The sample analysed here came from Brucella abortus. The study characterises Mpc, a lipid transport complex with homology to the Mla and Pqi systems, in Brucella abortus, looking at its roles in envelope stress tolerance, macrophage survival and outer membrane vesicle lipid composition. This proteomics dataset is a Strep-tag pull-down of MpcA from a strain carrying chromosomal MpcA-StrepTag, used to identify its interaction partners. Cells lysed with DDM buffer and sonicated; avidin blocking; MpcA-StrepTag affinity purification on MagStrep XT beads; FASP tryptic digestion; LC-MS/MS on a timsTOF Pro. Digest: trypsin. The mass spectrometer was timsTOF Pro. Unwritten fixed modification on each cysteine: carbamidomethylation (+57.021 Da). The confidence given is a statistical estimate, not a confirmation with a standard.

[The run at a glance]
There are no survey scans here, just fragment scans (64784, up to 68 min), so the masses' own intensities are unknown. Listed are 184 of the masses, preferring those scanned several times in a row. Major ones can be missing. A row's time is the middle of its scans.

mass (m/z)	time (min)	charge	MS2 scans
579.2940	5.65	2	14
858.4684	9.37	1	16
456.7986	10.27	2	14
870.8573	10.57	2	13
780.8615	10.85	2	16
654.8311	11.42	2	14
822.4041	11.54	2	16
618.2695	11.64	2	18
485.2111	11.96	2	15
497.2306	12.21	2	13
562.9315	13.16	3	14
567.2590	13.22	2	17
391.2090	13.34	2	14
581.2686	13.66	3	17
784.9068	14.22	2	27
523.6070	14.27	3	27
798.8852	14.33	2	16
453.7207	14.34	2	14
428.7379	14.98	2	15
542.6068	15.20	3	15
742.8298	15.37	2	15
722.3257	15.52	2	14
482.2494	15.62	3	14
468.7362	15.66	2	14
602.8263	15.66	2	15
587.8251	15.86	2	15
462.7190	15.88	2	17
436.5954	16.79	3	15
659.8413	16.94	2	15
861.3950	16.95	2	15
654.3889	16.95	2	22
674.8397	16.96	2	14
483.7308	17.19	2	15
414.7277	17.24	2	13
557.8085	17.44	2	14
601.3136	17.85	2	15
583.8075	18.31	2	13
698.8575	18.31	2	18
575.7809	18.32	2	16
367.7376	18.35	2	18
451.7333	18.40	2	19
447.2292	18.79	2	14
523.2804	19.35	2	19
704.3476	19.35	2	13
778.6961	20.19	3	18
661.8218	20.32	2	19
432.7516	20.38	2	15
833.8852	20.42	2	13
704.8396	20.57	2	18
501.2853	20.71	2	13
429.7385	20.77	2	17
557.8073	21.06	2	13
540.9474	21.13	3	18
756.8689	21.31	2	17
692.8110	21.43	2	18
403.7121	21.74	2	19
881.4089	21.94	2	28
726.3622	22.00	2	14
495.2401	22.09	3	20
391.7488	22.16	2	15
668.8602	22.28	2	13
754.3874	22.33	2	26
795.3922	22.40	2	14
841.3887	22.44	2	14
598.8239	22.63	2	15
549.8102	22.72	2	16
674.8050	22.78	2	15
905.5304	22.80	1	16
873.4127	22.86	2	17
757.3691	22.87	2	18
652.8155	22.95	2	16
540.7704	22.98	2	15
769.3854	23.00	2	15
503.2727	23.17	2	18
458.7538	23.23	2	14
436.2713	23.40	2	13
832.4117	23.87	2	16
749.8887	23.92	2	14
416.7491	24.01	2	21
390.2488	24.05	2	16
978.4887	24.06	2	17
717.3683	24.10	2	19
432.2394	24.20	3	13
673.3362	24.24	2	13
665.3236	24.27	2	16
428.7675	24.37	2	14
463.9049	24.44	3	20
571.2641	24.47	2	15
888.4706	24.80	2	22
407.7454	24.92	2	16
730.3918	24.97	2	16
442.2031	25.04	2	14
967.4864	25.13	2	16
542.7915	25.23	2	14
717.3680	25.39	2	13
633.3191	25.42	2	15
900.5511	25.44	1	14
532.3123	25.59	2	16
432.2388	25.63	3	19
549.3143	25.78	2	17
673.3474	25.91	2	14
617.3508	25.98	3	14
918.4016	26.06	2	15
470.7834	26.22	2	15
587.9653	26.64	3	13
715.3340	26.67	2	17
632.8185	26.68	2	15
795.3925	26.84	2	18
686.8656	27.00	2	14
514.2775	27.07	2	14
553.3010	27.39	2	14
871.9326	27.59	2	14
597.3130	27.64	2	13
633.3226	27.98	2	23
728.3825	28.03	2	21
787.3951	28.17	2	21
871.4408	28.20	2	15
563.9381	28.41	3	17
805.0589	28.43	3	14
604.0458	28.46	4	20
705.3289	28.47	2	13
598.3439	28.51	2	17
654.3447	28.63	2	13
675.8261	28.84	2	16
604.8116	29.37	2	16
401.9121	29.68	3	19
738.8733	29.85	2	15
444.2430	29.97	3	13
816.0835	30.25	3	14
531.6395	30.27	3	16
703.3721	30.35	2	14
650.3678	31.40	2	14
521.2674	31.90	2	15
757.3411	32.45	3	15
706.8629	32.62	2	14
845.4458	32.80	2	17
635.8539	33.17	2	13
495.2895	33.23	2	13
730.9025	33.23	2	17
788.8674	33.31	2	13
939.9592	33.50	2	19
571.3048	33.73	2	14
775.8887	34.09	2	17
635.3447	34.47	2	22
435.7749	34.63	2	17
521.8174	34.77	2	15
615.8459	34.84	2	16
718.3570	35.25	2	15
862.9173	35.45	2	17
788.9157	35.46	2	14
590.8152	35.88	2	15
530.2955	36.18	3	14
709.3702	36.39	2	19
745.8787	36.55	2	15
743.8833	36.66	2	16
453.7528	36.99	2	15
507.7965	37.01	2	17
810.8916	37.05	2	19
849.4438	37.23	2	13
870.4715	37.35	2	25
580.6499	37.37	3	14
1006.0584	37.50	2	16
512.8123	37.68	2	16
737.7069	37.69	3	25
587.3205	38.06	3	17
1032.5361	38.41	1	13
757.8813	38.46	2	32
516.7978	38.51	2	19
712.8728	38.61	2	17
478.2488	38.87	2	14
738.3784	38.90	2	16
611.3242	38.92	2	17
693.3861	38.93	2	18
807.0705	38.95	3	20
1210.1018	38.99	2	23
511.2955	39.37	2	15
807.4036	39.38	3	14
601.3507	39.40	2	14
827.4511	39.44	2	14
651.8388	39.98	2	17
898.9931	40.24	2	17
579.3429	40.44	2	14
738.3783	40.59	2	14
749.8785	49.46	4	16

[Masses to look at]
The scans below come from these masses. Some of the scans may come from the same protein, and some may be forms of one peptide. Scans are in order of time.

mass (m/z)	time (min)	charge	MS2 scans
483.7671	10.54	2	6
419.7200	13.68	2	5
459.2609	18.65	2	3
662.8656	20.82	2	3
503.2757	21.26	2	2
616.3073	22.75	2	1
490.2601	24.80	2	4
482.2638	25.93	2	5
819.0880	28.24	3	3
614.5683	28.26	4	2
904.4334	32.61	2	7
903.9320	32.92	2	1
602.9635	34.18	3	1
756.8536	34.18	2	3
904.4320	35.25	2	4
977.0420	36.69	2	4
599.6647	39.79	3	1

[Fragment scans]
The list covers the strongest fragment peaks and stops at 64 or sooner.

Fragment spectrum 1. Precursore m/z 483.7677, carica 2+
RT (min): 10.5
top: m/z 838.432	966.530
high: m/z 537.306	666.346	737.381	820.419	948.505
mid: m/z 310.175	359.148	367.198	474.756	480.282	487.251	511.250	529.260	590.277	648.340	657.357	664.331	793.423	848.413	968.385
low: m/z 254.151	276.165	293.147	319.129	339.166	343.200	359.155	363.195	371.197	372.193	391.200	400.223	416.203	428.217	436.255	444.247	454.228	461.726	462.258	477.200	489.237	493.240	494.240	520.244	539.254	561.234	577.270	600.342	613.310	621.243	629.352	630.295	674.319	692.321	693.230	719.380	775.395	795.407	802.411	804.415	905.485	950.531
Proposed peptides:
#1 KTAEGLGYK - confident
Source protein: RbsB-2, ribose ABC transporter, periplasmic D-ribose-binding protein (rbsB-2, Q578Y0)
Fragment annotation:
m/z 293.147: y_2-NH3
m/z 310.175: y_2
m/z 359.155: int. TAEG
m/z 367.198: y_3
m/z 391.200: int. GLGY
m/z 474.756: prec-H2O^2
m/z 480.282: y_4
m/z 487.251: b_5
m/z 537.306: y_5
m/z 600.342: b_6
m/z 648.340: y_6-H2O
m/z 657.357: b_7
m/z 666.346: y_6
m/z 719.380: y_7-H2O
m/z 737.381: y_7
m/z 802.411: b_8-H2O
m/z 820.419: b_8
m/z 838.432: y_8
m/z 966.530: prec

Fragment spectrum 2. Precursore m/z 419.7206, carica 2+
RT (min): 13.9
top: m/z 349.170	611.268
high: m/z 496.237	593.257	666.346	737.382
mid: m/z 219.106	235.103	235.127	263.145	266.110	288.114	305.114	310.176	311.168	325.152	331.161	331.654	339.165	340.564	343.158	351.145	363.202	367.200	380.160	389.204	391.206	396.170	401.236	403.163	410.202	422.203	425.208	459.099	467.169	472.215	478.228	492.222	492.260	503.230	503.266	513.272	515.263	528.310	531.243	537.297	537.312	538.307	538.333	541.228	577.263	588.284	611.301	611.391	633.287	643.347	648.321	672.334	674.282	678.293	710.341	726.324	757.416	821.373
Against scan 1, this peptide measures about 128.09 Da lighter. Shared peaks include scan 1's y_2, y_3, y_6 and y_7.
Proposed peptides:
#1 TAEGLGYK - probable
Source protein: RbsB-2, ribose ABC transporter, periplasmic D-ribose-binding protein (rbsB-2, Q578Y0)
Fragment annotation:
m/z 310.176: y_2
m/z 367.200: y_3
m/z 666.346: y_6
m/z 737.382: y_7

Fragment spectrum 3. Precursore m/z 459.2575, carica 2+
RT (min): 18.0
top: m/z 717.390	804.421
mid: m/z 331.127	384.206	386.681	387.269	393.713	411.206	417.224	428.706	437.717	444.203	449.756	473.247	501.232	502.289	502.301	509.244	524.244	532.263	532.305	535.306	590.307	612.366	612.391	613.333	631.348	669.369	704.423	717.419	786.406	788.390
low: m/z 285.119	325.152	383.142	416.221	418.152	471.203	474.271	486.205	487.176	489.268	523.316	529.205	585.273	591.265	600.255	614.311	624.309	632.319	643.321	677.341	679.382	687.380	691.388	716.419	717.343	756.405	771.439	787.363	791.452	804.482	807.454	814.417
Proposed peptides:
#1 ISSQDIVR - probable
Source protein: Hypothetical peptidoglycan-binding protein (BruAb1_0599, Q57EF7)
Fragment annotation:
m/z 331.127: int. SQD
m/z 387.269: y_3
m/z 393.713: y_7-H2O^2
m/z 416.221: b_4
m/z 502.301: y_4
m/z 613.333: y_5-NH3
m/z 717.390: y_6
m/z 786.406: y_7-H2O
m/z 804.421: y_7

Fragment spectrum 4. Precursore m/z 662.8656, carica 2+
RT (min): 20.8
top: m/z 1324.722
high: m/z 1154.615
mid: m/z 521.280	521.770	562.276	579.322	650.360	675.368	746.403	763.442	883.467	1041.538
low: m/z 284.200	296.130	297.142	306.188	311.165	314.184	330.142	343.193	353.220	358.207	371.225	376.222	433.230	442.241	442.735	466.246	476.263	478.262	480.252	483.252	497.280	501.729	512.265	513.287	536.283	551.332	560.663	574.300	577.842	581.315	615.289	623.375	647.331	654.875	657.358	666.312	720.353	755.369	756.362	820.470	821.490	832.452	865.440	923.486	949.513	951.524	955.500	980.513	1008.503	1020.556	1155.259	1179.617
Proposed peptides:
#1 AVLSAHAIGEAASK - confident
Source protein: Cytidylate kinase (cmk, Q57FY7)
Fragment annotation:
m/z 284.200: b_3
m/z 353.220: b_4-H2O
m/z 358.207: y_4-H2O
m/z 371.225: b_4
m/z 376.222: y_4
m/z 433.230: y_9-H2O^2
m/z 442.241: y_9^2
m/z 466.246: b_10-H2O^2
m/z 512.265: y_11-H2O^2
m/z 551.332: a_6
m/z 562.276: y_6
m/z 579.322: b_6
m/z 650.360: b_7
m/z 657.358: y_7-H2O
m/z 675.368: y_7
m/z 746.403: y_8
m/z 763.442: b_8
m/z 820.470: b_9
m/z 865.440: y_9-H2O
m/z 883.467: y_9
m/z 949.513: b_10
m/z 1020.556: b_11
m/z 1041.538: y_11
m/z 1154.615: y_12
m/z 1324.722: prec

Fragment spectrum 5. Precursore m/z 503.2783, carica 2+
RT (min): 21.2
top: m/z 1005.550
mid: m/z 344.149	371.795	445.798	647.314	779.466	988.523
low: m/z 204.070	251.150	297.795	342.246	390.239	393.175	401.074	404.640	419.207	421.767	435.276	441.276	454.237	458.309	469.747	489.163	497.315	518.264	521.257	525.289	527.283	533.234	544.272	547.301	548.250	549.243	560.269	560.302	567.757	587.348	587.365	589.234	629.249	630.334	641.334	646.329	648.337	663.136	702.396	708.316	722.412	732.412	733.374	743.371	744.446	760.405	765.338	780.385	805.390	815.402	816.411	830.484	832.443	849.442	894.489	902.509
Proposed peptides:
#1 RFDEVLAR - probable
Source protein: Cytidylate kinase (cmk, Q57FY7)
Fragment annotation:
m/z 419.207: b_3
m/z 441.276: y_4-NH3
m/z 458.309: y_4
m/z 548.250: b_4
m/z 587.348: y_5
m/z 647.314: b_5
m/z 743.371: b_6-NH3
m/z 760.405: b_6
m/z 849.442: y_7
m/z 1005.550: prec

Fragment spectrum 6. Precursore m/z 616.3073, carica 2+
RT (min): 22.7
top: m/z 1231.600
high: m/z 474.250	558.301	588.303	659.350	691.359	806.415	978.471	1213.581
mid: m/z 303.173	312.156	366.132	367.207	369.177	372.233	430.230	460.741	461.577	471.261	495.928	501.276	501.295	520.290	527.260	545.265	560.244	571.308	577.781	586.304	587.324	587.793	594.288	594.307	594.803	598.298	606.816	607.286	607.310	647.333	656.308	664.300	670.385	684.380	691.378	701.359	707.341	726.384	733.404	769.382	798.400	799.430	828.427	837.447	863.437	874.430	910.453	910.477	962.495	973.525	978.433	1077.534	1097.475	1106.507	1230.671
Proposed peptides:
#1 GPVDGFTGPQTR - confident
Source protein: Hypothetical peptidoglycan-binding protein (BruAb1_0599, Q57EF7)
Fragment annotation:
m/z 312.156: int. PVD
m/z 369.177: b_4
m/z 501.276: y_4
m/z 558.301: y_5
m/z 587.793: y_11^2
m/z 607.310: prec-H2O^2
m/z 656.308: b_7-H2O
m/z 659.350: y_6
m/z 806.415: y_7
m/z 863.437: y_8
m/z 978.471: y_9
m/z 1077.534: y_10
m/z 1231.600: prec

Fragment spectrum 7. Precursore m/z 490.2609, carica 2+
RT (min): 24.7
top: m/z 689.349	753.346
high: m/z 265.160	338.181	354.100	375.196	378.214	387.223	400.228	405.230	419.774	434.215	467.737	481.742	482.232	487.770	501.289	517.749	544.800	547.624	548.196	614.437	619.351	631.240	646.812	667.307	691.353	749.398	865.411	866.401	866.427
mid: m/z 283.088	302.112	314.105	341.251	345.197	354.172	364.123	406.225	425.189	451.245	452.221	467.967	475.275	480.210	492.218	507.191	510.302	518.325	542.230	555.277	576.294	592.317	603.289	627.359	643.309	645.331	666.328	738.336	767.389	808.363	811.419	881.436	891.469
Proposed peptides:
#1 LLSDVTGM[Oxidation]K - probable
Source protein: ParB, chromosome partitioning protein ParB (parB, Q57AK0)
Fragment annotation:
m/z 434.215: y_4-H2O
m/z 452.221: y_4
m/z 481.742: prec-NH3^2
m/z 689.349: y_7-CH4SO
m/z 753.346: y_7
m/z 866.427: y_8

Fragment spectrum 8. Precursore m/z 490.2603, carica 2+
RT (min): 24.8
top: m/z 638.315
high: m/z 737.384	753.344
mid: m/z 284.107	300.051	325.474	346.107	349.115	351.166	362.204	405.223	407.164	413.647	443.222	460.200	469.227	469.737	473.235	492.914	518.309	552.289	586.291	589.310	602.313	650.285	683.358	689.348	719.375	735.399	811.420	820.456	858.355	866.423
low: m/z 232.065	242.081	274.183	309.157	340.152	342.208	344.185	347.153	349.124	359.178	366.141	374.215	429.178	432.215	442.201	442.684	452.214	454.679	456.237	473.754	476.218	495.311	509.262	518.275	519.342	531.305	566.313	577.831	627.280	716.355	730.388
Same precursor as scan 7 and at about the same time. Recurring here: that scan's y_4, y_7 and y_8.
Proposed peptides:
#1 LLSDVTGM[Oxidation]K - likely
Source protein: ParB, chromosome partitioning protein ParB (parB, Q57AK0), if the peptide is right
Fragment annotation:
m/z 351.166: y_3
m/z 452.214: y_4
m/z 602.313: y_6-CH4SO
m/z 689.348: y_7-CH4SO
m/z 753.344: y_7
m/z 866.423: y_8

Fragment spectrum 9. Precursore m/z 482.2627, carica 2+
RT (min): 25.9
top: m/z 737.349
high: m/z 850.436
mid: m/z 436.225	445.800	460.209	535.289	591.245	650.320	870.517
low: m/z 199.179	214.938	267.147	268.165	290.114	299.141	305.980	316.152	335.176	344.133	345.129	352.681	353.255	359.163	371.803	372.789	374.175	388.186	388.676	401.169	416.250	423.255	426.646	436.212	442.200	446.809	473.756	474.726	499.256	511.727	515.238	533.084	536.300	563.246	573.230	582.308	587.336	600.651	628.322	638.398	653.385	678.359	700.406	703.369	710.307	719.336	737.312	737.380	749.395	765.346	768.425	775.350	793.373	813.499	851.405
Compared with scan 7, the neutral mass is about 16.00 Da lighter. Moved by the same mass: that scan's y_4 to 436.225, y_7 to 737.349, y_8 to 850.436.
Proposed peptides:
#1 LLSDVTGMK - confident
Source protein: ParB, chromosome partitioning protein ParB (parB, Q57AK0)
Fragment annotation:
m/z 199.179: a_2
m/z 316.152: int. LSD
m/z 335.176: y_3
m/z 436.225: y_4
m/z 473.756: prec-NH3^2
m/z 535.289: y_5
m/z 650.320: y_6
m/z 719.336: y_7-H2O
m/z 737.349: y_7
m/z 850.436: y_8

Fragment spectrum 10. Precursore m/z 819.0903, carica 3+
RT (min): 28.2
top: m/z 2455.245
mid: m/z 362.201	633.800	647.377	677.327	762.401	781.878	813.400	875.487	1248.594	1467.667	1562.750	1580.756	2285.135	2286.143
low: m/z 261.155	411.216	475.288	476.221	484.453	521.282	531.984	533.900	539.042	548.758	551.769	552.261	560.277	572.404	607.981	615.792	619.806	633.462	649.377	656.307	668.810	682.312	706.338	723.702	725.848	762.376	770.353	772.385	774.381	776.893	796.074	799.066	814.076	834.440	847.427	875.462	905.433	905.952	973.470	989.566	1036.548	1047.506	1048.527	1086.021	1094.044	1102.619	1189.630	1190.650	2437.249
Proposed peptides:
#1 AVVGGHKGDTNTESNLIDTAITNK - confident
Source protein: RbsB-2, ribose ABC transporter, periplasmic D-ribose-binding protein (rbsB-2, Q578Y0)
Fragment annotation:
m/z 261.155: y_2
m/z 362.201: y_3
m/z 411.216: b_9^2
m/z 475.288: y_4
m/z 521.282: b_6
m/z 560.277: b_12-H2O^2
m/z 633.800: b_13^2
m/z 647.377: y_6
m/z 649.377: b_7
m/z 668.810: b_14-NH3^2
m/z 677.327: b_14^2
m/z 762.401: y_7
m/z 781.878: b_16-H2O^2
m/z 813.400: prec-NH3^3
m/z 847.427: b_17^2
m/z 875.487: y_8
m/z 905.433: b_10-NH3
m/z 1047.506: b_21^2
m/z 1102.619: y_10
m/z 1189.630: y_11
m/z 1248.594: b_13-H2O
m/z 1467.667: b_15
m/z 1562.750: b_16-H2O
m/z 1580.756: b_16
m/z 2285.135: y_22
m/z 2286.143: y_22 iso1
m/z 2455.245: prec

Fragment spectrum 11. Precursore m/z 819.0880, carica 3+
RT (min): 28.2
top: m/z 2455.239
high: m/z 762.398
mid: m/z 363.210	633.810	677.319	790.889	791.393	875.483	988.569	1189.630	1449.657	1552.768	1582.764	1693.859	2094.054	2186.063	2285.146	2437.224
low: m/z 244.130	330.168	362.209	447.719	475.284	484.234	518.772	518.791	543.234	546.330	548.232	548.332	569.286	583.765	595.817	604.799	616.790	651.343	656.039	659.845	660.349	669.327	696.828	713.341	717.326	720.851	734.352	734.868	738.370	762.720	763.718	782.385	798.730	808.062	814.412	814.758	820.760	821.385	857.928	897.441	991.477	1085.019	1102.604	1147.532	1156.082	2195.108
The same precursor as scan 10 and at about the same time. The peaks in common include scan 10's b_14^2, y_3, y_4, y_7, y_8, y_10, y_11 and y_22.
Proposed peptides:
#1 AVVGGHKGDTNTESNLIDTAITNK - confident
Source protein: RbsB-2, ribose ABC transporter, periplasmic D-ribose-binding protein (rbsB-2, Q578Y0)
Fragment annotation:
m/z 244.130: y_2-NH3
m/z 330.168: int. IDT
m/z 362.209: y_3
m/z 475.284: y_4
m/z 518.772: b_11^2
m/z 546.330: y_5
m/z 569.286: b_12^2
m/z 633.810: b_13^2
m/z 651.343: y_12-NH3^2
m/z 659.845: y_12^2
m/z 660.349: y_12^2 iso1
m/z 677.319: b_14^2
m/z 734.352: b_15^2
m/z 762.398: y_7
m/z 782.385: b_16-NH3^2
m/z 790.889: b_16^2
m/z 875.483: y_8
m/z 988.569: y_9
m/z 1085.019: y_21-NH3^2
m/z 1102.604: y_10
m/z 1189.630: y_11
m/z 1449.657: b_15-H2O
m/z 1693.859: b_17
m/z 2094.054: b_21
m/z 2186.063: y_21
m/z 2195.108: b_22
m/z 2285.146: y_22
m/z 2455.239: prec

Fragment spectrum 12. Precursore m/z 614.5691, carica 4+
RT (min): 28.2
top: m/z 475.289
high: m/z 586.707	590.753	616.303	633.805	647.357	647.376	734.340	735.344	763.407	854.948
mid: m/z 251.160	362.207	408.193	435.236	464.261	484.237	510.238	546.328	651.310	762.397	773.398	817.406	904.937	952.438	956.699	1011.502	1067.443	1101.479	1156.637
Same neutral mass as scan 10, at another charge and at about the same time. Recurring here: that scan's b_13^2, y_3, y_4, y_6 and y_7.
Proposed peptides:
#1 AVVGGHKGDTNTESNLIDTAITNK - probable
Source protein: RbsB-2, ribose ABC transporter, periplasmic D-ribose-binding protein (rbsB-2, Q578Y0)
Fragment annotation:
m/z 362.207: y_3
m/z 475.289: y_4
m/z 546.328: y_5
m/z 633.805: b_13^2
m/z 647.376: y_6
m/z 734.340: b_15^2
m/z 762.397: y_7
m/z 904.937: b_18^2

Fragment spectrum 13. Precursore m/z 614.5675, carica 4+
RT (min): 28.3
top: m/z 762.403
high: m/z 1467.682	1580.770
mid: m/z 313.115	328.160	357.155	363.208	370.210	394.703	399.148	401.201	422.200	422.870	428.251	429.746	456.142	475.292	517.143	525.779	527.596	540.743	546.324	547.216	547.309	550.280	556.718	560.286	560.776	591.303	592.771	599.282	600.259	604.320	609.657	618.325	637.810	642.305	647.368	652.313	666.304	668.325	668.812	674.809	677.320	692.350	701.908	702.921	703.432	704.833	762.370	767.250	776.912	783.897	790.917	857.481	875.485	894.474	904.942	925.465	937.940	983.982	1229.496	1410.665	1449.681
The same neutral mass as scan 11, at another charge and at about the same time. The peaks in common include scan 11's b_14^2, y_4, y_5, y_7 and y_8.
Proposed peptides:
#1 AVVGGHKGDTNTESNLIDTAITNK - probable
Source protein: RbsB-2, ribose ABC transporter, periplasmic D-ribose-binding protein (rbsB-2, Q578Y0)
Fragment annotation:
m/z 401.201: int. IDTA
m/z 422.870: b_13^3
m/z 428.251: int. SNLI
m/z 475.292: y_4
m/z 527.596: b_16^3
m/z 546.324: y_5
m/z 560.286: b_12-H2O^2
m/z 560.776: b_12-NH3^2
m/z 647.368: y_6
m/z 668.325: b_14-H2O^2
m/z 668.812: b_14-NH3^2
m/z 677.320: b_14^2
m/z 762.370: y_22^3
m/z 762.403: y_7
m/z 857.481: y_8-H2O
m/z 875.485: y_8
m/z 904.942: b_18^2
m/z 1449.681: b_15-H2O
m/z 1467.682: b_15
m/z 1580.770: b_16

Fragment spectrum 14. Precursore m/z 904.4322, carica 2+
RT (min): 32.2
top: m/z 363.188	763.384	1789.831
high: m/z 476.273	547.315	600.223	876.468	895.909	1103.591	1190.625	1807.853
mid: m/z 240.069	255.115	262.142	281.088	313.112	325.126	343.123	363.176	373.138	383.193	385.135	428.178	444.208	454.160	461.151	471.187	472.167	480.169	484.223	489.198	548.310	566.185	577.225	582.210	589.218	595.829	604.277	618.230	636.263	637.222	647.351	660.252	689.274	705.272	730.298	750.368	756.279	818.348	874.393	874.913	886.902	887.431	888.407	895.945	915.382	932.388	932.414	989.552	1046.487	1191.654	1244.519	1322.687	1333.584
Proposed peptides:
#1 GDTNTESNLIDTAITN[Deamidated]K - likely
Source protein: RbsB-2, ribose ABC transporter, periplasmic D-ribose-binding protein (rbsB-2, Q578Y0), if the peptide is right
Fragment annotation:
m/z 262.142: y_2
m/z 363.188: y_3
m/z 444.208: int. ESNL
m/z 471.187: b_5-H2O
m/z 472.167: b_5-NH3
m/z 476.273: y_4
m/z 489.198: b_5
m/z 547.315: y_5
m/z 600.223: b_6-H2O
m/z 618.230: b_6
m/z 705.272: b_7
m/z 763.384: y_7
m/z 876.468: y_8
m/z 895.909: prec-NH3^2
m/z 915.382: b_9-NH3
m/z 932.388: b_9
m/z 989.552: y_9
m/z 1103.591: y_10
m/z 1190.625: y_11
m/z 1244.519: b_12-NH3
m/z 1807.853: prec

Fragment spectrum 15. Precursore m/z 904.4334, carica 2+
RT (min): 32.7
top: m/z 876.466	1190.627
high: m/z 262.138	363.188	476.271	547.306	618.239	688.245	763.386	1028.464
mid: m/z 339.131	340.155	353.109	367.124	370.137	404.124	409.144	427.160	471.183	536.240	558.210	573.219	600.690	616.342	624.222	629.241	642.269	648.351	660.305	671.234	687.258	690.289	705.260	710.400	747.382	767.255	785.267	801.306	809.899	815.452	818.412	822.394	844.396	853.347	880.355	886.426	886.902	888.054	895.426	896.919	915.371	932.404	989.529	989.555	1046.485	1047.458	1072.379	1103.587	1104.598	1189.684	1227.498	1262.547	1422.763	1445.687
Proposed peptides:
#1 GDTNTESNLIDTAITN[Deamidated]K - probable
Source protein: RbsB-2, ribose ABC transporter, periplasmic D-ribose-binding protein (rbsB-2, Q578Y0)
Fragment annotation:
m/z 262.138: y_2
m/z 363.188: y_3
m/z 370.137: b_4-H2O
m/z 471.183: b_5-H2O
m/z 476.271: y_4
m/z 547.306: y_5
m/z 618.239: b_6
m/z 648.351: y_6
m/z 687.258: b_7-H2O
m/z 688.245: b_7-NH3
m/z 705.260: b_7
m/z 763.386: y_7
m/z 801.306: b_8-H2O
m/z 809.899: y_15-NH3^2
m/z 818.412: y_15^2
m/z 876.466: y_8
m/z 895.426: prec-H2O^2
m/z 915.371: b_9-NH3
m/z 932.404: b_9
m/z 989.555: y_9
m/z 1028.464: b_10-NH3
m/z 1103.587: y_10
m/z 1104.598: y_10 iso1
m/z 1190.627: y_11
m/z 1445.687: b_14

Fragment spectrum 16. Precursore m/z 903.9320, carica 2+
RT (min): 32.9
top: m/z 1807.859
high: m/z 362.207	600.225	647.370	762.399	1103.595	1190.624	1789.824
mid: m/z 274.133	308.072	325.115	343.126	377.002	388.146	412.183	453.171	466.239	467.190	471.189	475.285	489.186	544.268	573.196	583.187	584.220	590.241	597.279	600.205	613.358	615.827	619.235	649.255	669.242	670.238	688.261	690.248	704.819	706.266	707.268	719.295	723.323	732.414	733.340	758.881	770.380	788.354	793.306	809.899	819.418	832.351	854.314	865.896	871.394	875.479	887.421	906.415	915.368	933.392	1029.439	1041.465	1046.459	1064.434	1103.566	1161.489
Compared with scan 13, this peptide measures about 648.39 Da lighter. The peaks in common include that scan's y_4, y_6, y_7 and y_8.
Proposed peptides:
#1 GDTNTESNLIDTAITNK - probable
Source protein: RbsB-2, ribose ABC transporter, periplasmic D-ribose-binding protein (rbsB-2, Q578Y0)
Fragment annotation:
m/z 362.207: y_3
m/z 388.146: b_4
m/z 475.285: y_4
m/z 489.186: b_5
m/z 600.225: b_6-H2O
m/z 647.370: y_6
m/z 758.881: y_14-NH3^2
m/z 762.399: y_7
m/z 875.479: y_8
m/z 915.368: b_9-NH3

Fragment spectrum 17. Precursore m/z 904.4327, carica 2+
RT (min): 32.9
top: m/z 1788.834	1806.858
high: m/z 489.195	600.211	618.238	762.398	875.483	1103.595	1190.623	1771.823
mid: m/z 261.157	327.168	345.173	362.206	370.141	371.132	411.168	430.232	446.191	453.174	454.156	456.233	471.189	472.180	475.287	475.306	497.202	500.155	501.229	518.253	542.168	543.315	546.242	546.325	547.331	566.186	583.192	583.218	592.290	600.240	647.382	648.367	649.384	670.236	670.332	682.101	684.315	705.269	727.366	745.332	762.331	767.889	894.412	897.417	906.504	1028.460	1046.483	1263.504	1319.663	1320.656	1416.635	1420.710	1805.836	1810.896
Same precursor as scan 15 and at about the same time. A modification may sit on another residue here, which would move the fragments between the two sites. The peaks in common include scan 15's b_6, b_7, y_10 and y_11.
Proposed peptides:
#1 GDTNTESN[Deamidated]LIDTAITNK - confident
Source protein: RbsB-2, ribose ABC transporter, periplasmic D-ribose-binding protein (rbsB-2, Q578Y0)
Fragment annotation:
m/z 261.157: y_2
m/z 345.173: y_3-NH3
m/z 362.206: y_3
m/z 370.141: b_4-H2O
m/z 446.191: int. TNTE
m/z 471.189: b_5-H2O
m/z 475.287: y_4
m/z 489.195: b_5
m/z 546.325: y_5
m/z 618.238: b_6
m/z 647.382: y_6
m/z 705.269: b_7
m/z 762.398: y_7
m/z 767.889: y_14^2
m/z 875.483: y_8
m/z 1028.460: b_10-H2O
m/z 1046.483: b_10
m/z 1103.595: y_10
m/z 1190.623: y_11
m/z 1319.663: y_12
m/z 1420.710: y_13

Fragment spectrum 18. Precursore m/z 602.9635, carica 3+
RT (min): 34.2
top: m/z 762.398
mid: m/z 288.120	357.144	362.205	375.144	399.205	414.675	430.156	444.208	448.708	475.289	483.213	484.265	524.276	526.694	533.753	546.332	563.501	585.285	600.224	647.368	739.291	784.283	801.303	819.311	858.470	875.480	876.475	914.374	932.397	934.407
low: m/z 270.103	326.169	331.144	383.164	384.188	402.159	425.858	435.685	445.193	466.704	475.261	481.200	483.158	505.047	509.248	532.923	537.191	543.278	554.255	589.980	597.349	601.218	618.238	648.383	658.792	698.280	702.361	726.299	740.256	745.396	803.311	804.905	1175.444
Same neutral mass as scan 16, in a different charge state. Recurring here: that scan's y_3, y_4, y_6, y_7 and y_8.
Proposed peptides:
#1 GDTNTESNLIDTAITNK - confident
Source protein: RbsB-2, ribose ABC transporter, periplasmic D-ribose-binding protein (rbsB-2, Q578Y0)
Fragment annotation:
m/z 288.120: int. DTA
m/z 362.205: y_3
m/z 444.208: int. ESNL
m/z 475.289: y_4
m/z 546.332: y_5
m/z 600.224: b_6-H2O
m/z 601.218: b_6-NH3
m/z 618.238: b_6
m/z 647.368: y_6
m/z 762.398: y_7
m/z 801.303: b_8-H2O
m/z 819.311: b_8
m/z 858.470: y_8-NH3
m/z 875.480: y_8
m/z 914.374: b_9-H2O
m/z 932.397: b_9

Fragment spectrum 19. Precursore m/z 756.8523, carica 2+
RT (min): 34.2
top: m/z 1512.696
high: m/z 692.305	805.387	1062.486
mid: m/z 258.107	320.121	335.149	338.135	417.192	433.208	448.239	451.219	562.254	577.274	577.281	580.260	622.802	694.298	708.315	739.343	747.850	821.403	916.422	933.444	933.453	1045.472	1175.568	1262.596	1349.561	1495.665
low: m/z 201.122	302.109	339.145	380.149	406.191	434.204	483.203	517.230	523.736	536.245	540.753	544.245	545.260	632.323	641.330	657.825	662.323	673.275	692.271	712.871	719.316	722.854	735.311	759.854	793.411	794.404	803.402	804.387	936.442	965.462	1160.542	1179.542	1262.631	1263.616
Proposed peptides:
#1 YSSLEQLDEICR - confident
Source protein: ParB, chromosome partitioning protein ParB (parB, Q57AK0)
Fragment annotation:
m/z 201.122: int. SL
m/z 258.107: int. EQ
m/z 320.121: b_3-H2O
m/z 335.149: y_2
m/z 338.135: b_3
m/z 433.208: b_4-H2O
m/z 448.239: y_3
m/z 451.219: b_4
m/z 562.254: b_5-H2O
m/z 577.274: y_4
m/z 580.260: b_5
m/z 622.802: y_10-H2O^2
m/z 692.305: y_5
m/z 708.315: b_6
m/z 747.850: prec-H2O^2
m/z 793.411: a_7
m/z 803.402: b_7-H2O
m/z 804.387: b_7-NH3
m/z 805.387: y_6
m/z 821.403: b_7
m/z 916.422: y_7-NH3
m/z 933.444: y_7
m/z 936.442: b_8
m/z 1045.472: y_8-NH3
m/z 1062.486: y_8
m/z 1160.542: b_10-H2O
m/z 1175.568: y_9
m/z 1262.596: y_10
m/z 1512.696: prec

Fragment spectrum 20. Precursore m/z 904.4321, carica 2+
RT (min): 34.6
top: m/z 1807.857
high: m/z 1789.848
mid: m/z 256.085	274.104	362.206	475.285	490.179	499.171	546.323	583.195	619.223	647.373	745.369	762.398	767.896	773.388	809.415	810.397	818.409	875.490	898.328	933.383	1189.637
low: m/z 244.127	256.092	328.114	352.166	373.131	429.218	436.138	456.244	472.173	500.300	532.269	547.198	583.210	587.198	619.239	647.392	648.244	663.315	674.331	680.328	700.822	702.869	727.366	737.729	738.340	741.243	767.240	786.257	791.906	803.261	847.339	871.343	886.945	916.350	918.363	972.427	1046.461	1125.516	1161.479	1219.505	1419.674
Same precursor as scan 17, but 2 min later. A modification may sit on another residue here, which would move the fragments between the two sites. Recurring here: that scan's b_10, y_3, y_4, y_5, y_6, y_7, y_8 and y_14^2.
Proposed peptides:
#1 GDTN[Deamidated]TESNLIDTAITNK - probable
Source protein: RbsB-2, ribose ABC transporter, periplasmic D-ribose-binding protein (rbsB-2, Q578Y0)
Fragment annotation:
m/z 244.127: y_2-NH3
m/z 256.092: b_3-H2O
m/z 274.104: b_3
m/z 362.206: y_3
m/z 456.244: int. NLID
m/z 472.173: b_5-H2O
m/z 475.285: y_4
m/z 490.179: b_5
m/z 546.323: y_5
m/z 619.223: b_6
m/z 647.373: y_6
m/z 745.369: y_7-NH3
m/z 762.398: y_7
m/z 767.896: y_14^2
m/z 803.261: b_8-NH3
m/z 809.415: y_15-H2O^2
m/z 818.409: y_15^2
m/z 875.490: y_8
m/z 916.350: b_9-NH3
m/z 933.383: b_9
m/z 1046.461: b_10
m/z 1161.479: b_11
m/z 1189.637: y_11
m/z 1807.857: prec

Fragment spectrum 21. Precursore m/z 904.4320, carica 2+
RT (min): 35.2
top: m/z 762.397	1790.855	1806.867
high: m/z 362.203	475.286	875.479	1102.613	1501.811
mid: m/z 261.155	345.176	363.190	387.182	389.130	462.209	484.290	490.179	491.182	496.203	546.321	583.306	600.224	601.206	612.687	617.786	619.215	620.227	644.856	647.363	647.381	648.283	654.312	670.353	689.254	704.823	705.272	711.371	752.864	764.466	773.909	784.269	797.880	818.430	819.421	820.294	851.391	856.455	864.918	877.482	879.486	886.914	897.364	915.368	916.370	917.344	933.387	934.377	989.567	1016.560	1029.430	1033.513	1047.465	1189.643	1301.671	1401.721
Same precursor as scan 20. Shared peaks include that scan's b_9, y_3, y_4, y_5, y_6, y_7, y_8 and y_11.
Proposed peptides:
#1 GDTN[Deamidated]TESNLIDTAITNK - probable
Source protein: RbsB-2, ribose ABC transporter, periplasmic D-ribose-binding protein (rbsB-2, Q578Y0)
Fragment annotation:
m/z 261.155: y_2
m/z 345.176: y_3-NH3
m/z 362.203: y_3
m/z 389.130: b_4
m/z 475.286: y_4
m/z 490.179: b_5
m/z 546.321: y_5
m/z 601.206: b_6-H2O
m/z 619.215: b_6
m/z 647.381: y_6
m/z 762.397: y_7
m/z 820.294: b_8
m/z 875.479: y_8
m/z 915.368: b_9-H2O
m/z 933.387: b_9
m/z 1029.430: b_10-NH3
m/z 1102.613: y_10
m/z 1189.643: y_11
m/z 1301.671: y_12-NH3
m/z 1401.721: y_13-H2O

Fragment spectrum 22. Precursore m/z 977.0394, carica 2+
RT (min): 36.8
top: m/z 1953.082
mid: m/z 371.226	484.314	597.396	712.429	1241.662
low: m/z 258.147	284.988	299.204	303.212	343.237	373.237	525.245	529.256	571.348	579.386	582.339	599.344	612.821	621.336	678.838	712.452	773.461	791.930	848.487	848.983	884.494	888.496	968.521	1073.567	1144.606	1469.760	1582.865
Proposed peptides:
#1 SVAIILDPANADGSVGAVKR - confident
Source protein: RbsB-2, ribose ABC transporter, periplasmic D-ribose-binding protein (rbsB-2, Q578Y0)
Fragment annotation:
m/z 258.147: b_3
m/z 303.212: y_2
m/z 371.226: b_4
m/z 484.314: b_5
m/z 579.386: b_6-H2O
m/z 597.396: b_6
m/z 612.821: y_13-NH3^2
m/z 621.336: y_13^2
m/z 678.838: y_14^2
m/z 712.429: b_7
m/z 773.461: y_8
m/z 791.930: y_16^2
m/z 848.487: y_17^2
m/z 848.983: y_17^2 iso1
m/z 888.496: y_9
m/z 968.521: prec-NH3^2
m/z 1073.567: y_11
m/z 1144.606: y_12
m/z 1241.662: y_13
m/z 1469.760: y_15
m/z 1582.865: y_16
m/z 1953.082: prec

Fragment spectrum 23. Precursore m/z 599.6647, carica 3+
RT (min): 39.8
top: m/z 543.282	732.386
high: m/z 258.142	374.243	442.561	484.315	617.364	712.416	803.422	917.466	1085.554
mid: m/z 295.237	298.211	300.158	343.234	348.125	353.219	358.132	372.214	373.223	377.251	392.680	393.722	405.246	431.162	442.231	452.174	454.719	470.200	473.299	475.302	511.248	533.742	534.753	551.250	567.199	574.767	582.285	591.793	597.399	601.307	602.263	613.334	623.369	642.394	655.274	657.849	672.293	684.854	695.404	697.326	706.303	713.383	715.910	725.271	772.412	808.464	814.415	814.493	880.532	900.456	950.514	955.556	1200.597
Against scan 22, this peptide measures about 156.09 Da lighter. The peaks in common include that scan's b_3, b_5, b_6 and b_7. Moved by the same mass, divided by the ion's charge: scan 22's y_8 to 617.364 (y_7 here), y_11 to 917.466 (y_10 here), y_13 to 1085.554 (y_12 here), y_13^2 to 543.282 (y_12^2 here).
Proposed peptides:
#1 SVAIILDPANADGSVGAVK - confident
Source protein: RbsB-2, ribose ABC transporter, periplasmic D-ribose-binding protein (rbsB-2, Q578Y0)
Fragment annotation:
m/z 258.142: b_3
m/z 298.211: int. AII
m/z 353.219: b_4-H2O
m/z 374.243: y_4
m/z 484.315: b_5
m/z 543.282: y_12^2
m/z 591.793: y_13-H2O^2
m/z 597.399: b_6
m/z 617.364: y_7
m/z 712.416: b_7
m/z 732.386: y_8
m/z 803.422: y_9
m/z 900.456: y_10-NH3
m/z 917.466: y_10
m/z 1085.554: y_12
m/z 1200.597: y_13

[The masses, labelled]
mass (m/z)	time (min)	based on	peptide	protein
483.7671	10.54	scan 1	KTAEGLGYK	rbsB-2
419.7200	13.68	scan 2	TAEGLGYK	rbsB-2
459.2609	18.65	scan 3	ISSQDIVR	Hypothetical peptidoglycan-binding protein (Q57EF7)
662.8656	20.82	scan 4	AVLSAHAIGEAASK	cmk
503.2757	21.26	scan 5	RFDEVLAR	cmk
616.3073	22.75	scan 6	GPVDGFTGPQTR	Hypothetical peptidoglycan-binding protein (Q57EF7)
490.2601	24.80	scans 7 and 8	LLSDVTGM[Oxidation]K	parB
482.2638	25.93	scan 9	LLSDVTGMK	parB
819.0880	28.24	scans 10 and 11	AVVGGHKGDTNTESNLIDTAITNK	rbsB-2
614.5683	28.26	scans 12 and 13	AVVGGHKGDTNTESNLIDTAITNK	rbsB-2
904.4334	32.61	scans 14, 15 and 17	GDTNTESN[Deamidated]LIDTAITNK	rbsB-2
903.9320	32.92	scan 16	GDTNTESNLIDTAITNK	rbsB-2
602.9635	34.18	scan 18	GDTNTESNLIDTAITNK	rbsB-2
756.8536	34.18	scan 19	YSSLEQLDEICR	parB
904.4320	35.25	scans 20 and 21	GDTN[Deamidated]TESNLIDTAITNK	rbsB-2
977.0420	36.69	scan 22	SVAIILDPANADGSVGAVKR	rbsB-2
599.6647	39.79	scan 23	SVAIILDPANADGSVGAVK	rbsB-2

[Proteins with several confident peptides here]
- Scans 1, 2, 10, 11, 12, 13, 15, 16, 17, 18, 20, 21, 22 and 23: 6 peptides of RbsB-2, ribose ABC transporter, periplasmic D-ribose-binding protein (rbsB-2, Q578Y0). These scans cover residues 50-102 of its 315 residues. Scan 14 may belong here too.
- Scans 3 and 6: 2 peptides of Hypothetical peptidoglycan-binding protein (BruAb1_0599, Q57EF7). These scans cover residues 161-172 and 258-265 of its 322 residues.
- Scans 4 and 5: 2 peptides of Cytidylate kinase (cmk, Q57FY7). These scans cover residues 78-91 and 148-155 of its 219 residues.
- Scans 7, 9 and 19: 2 peptides of ParB, chromosome partitioning protein ParB (parB, Q57AK0). These scans cover residues 254-262 and 278-289 of its 293 residues. Scan 8 may belong here too.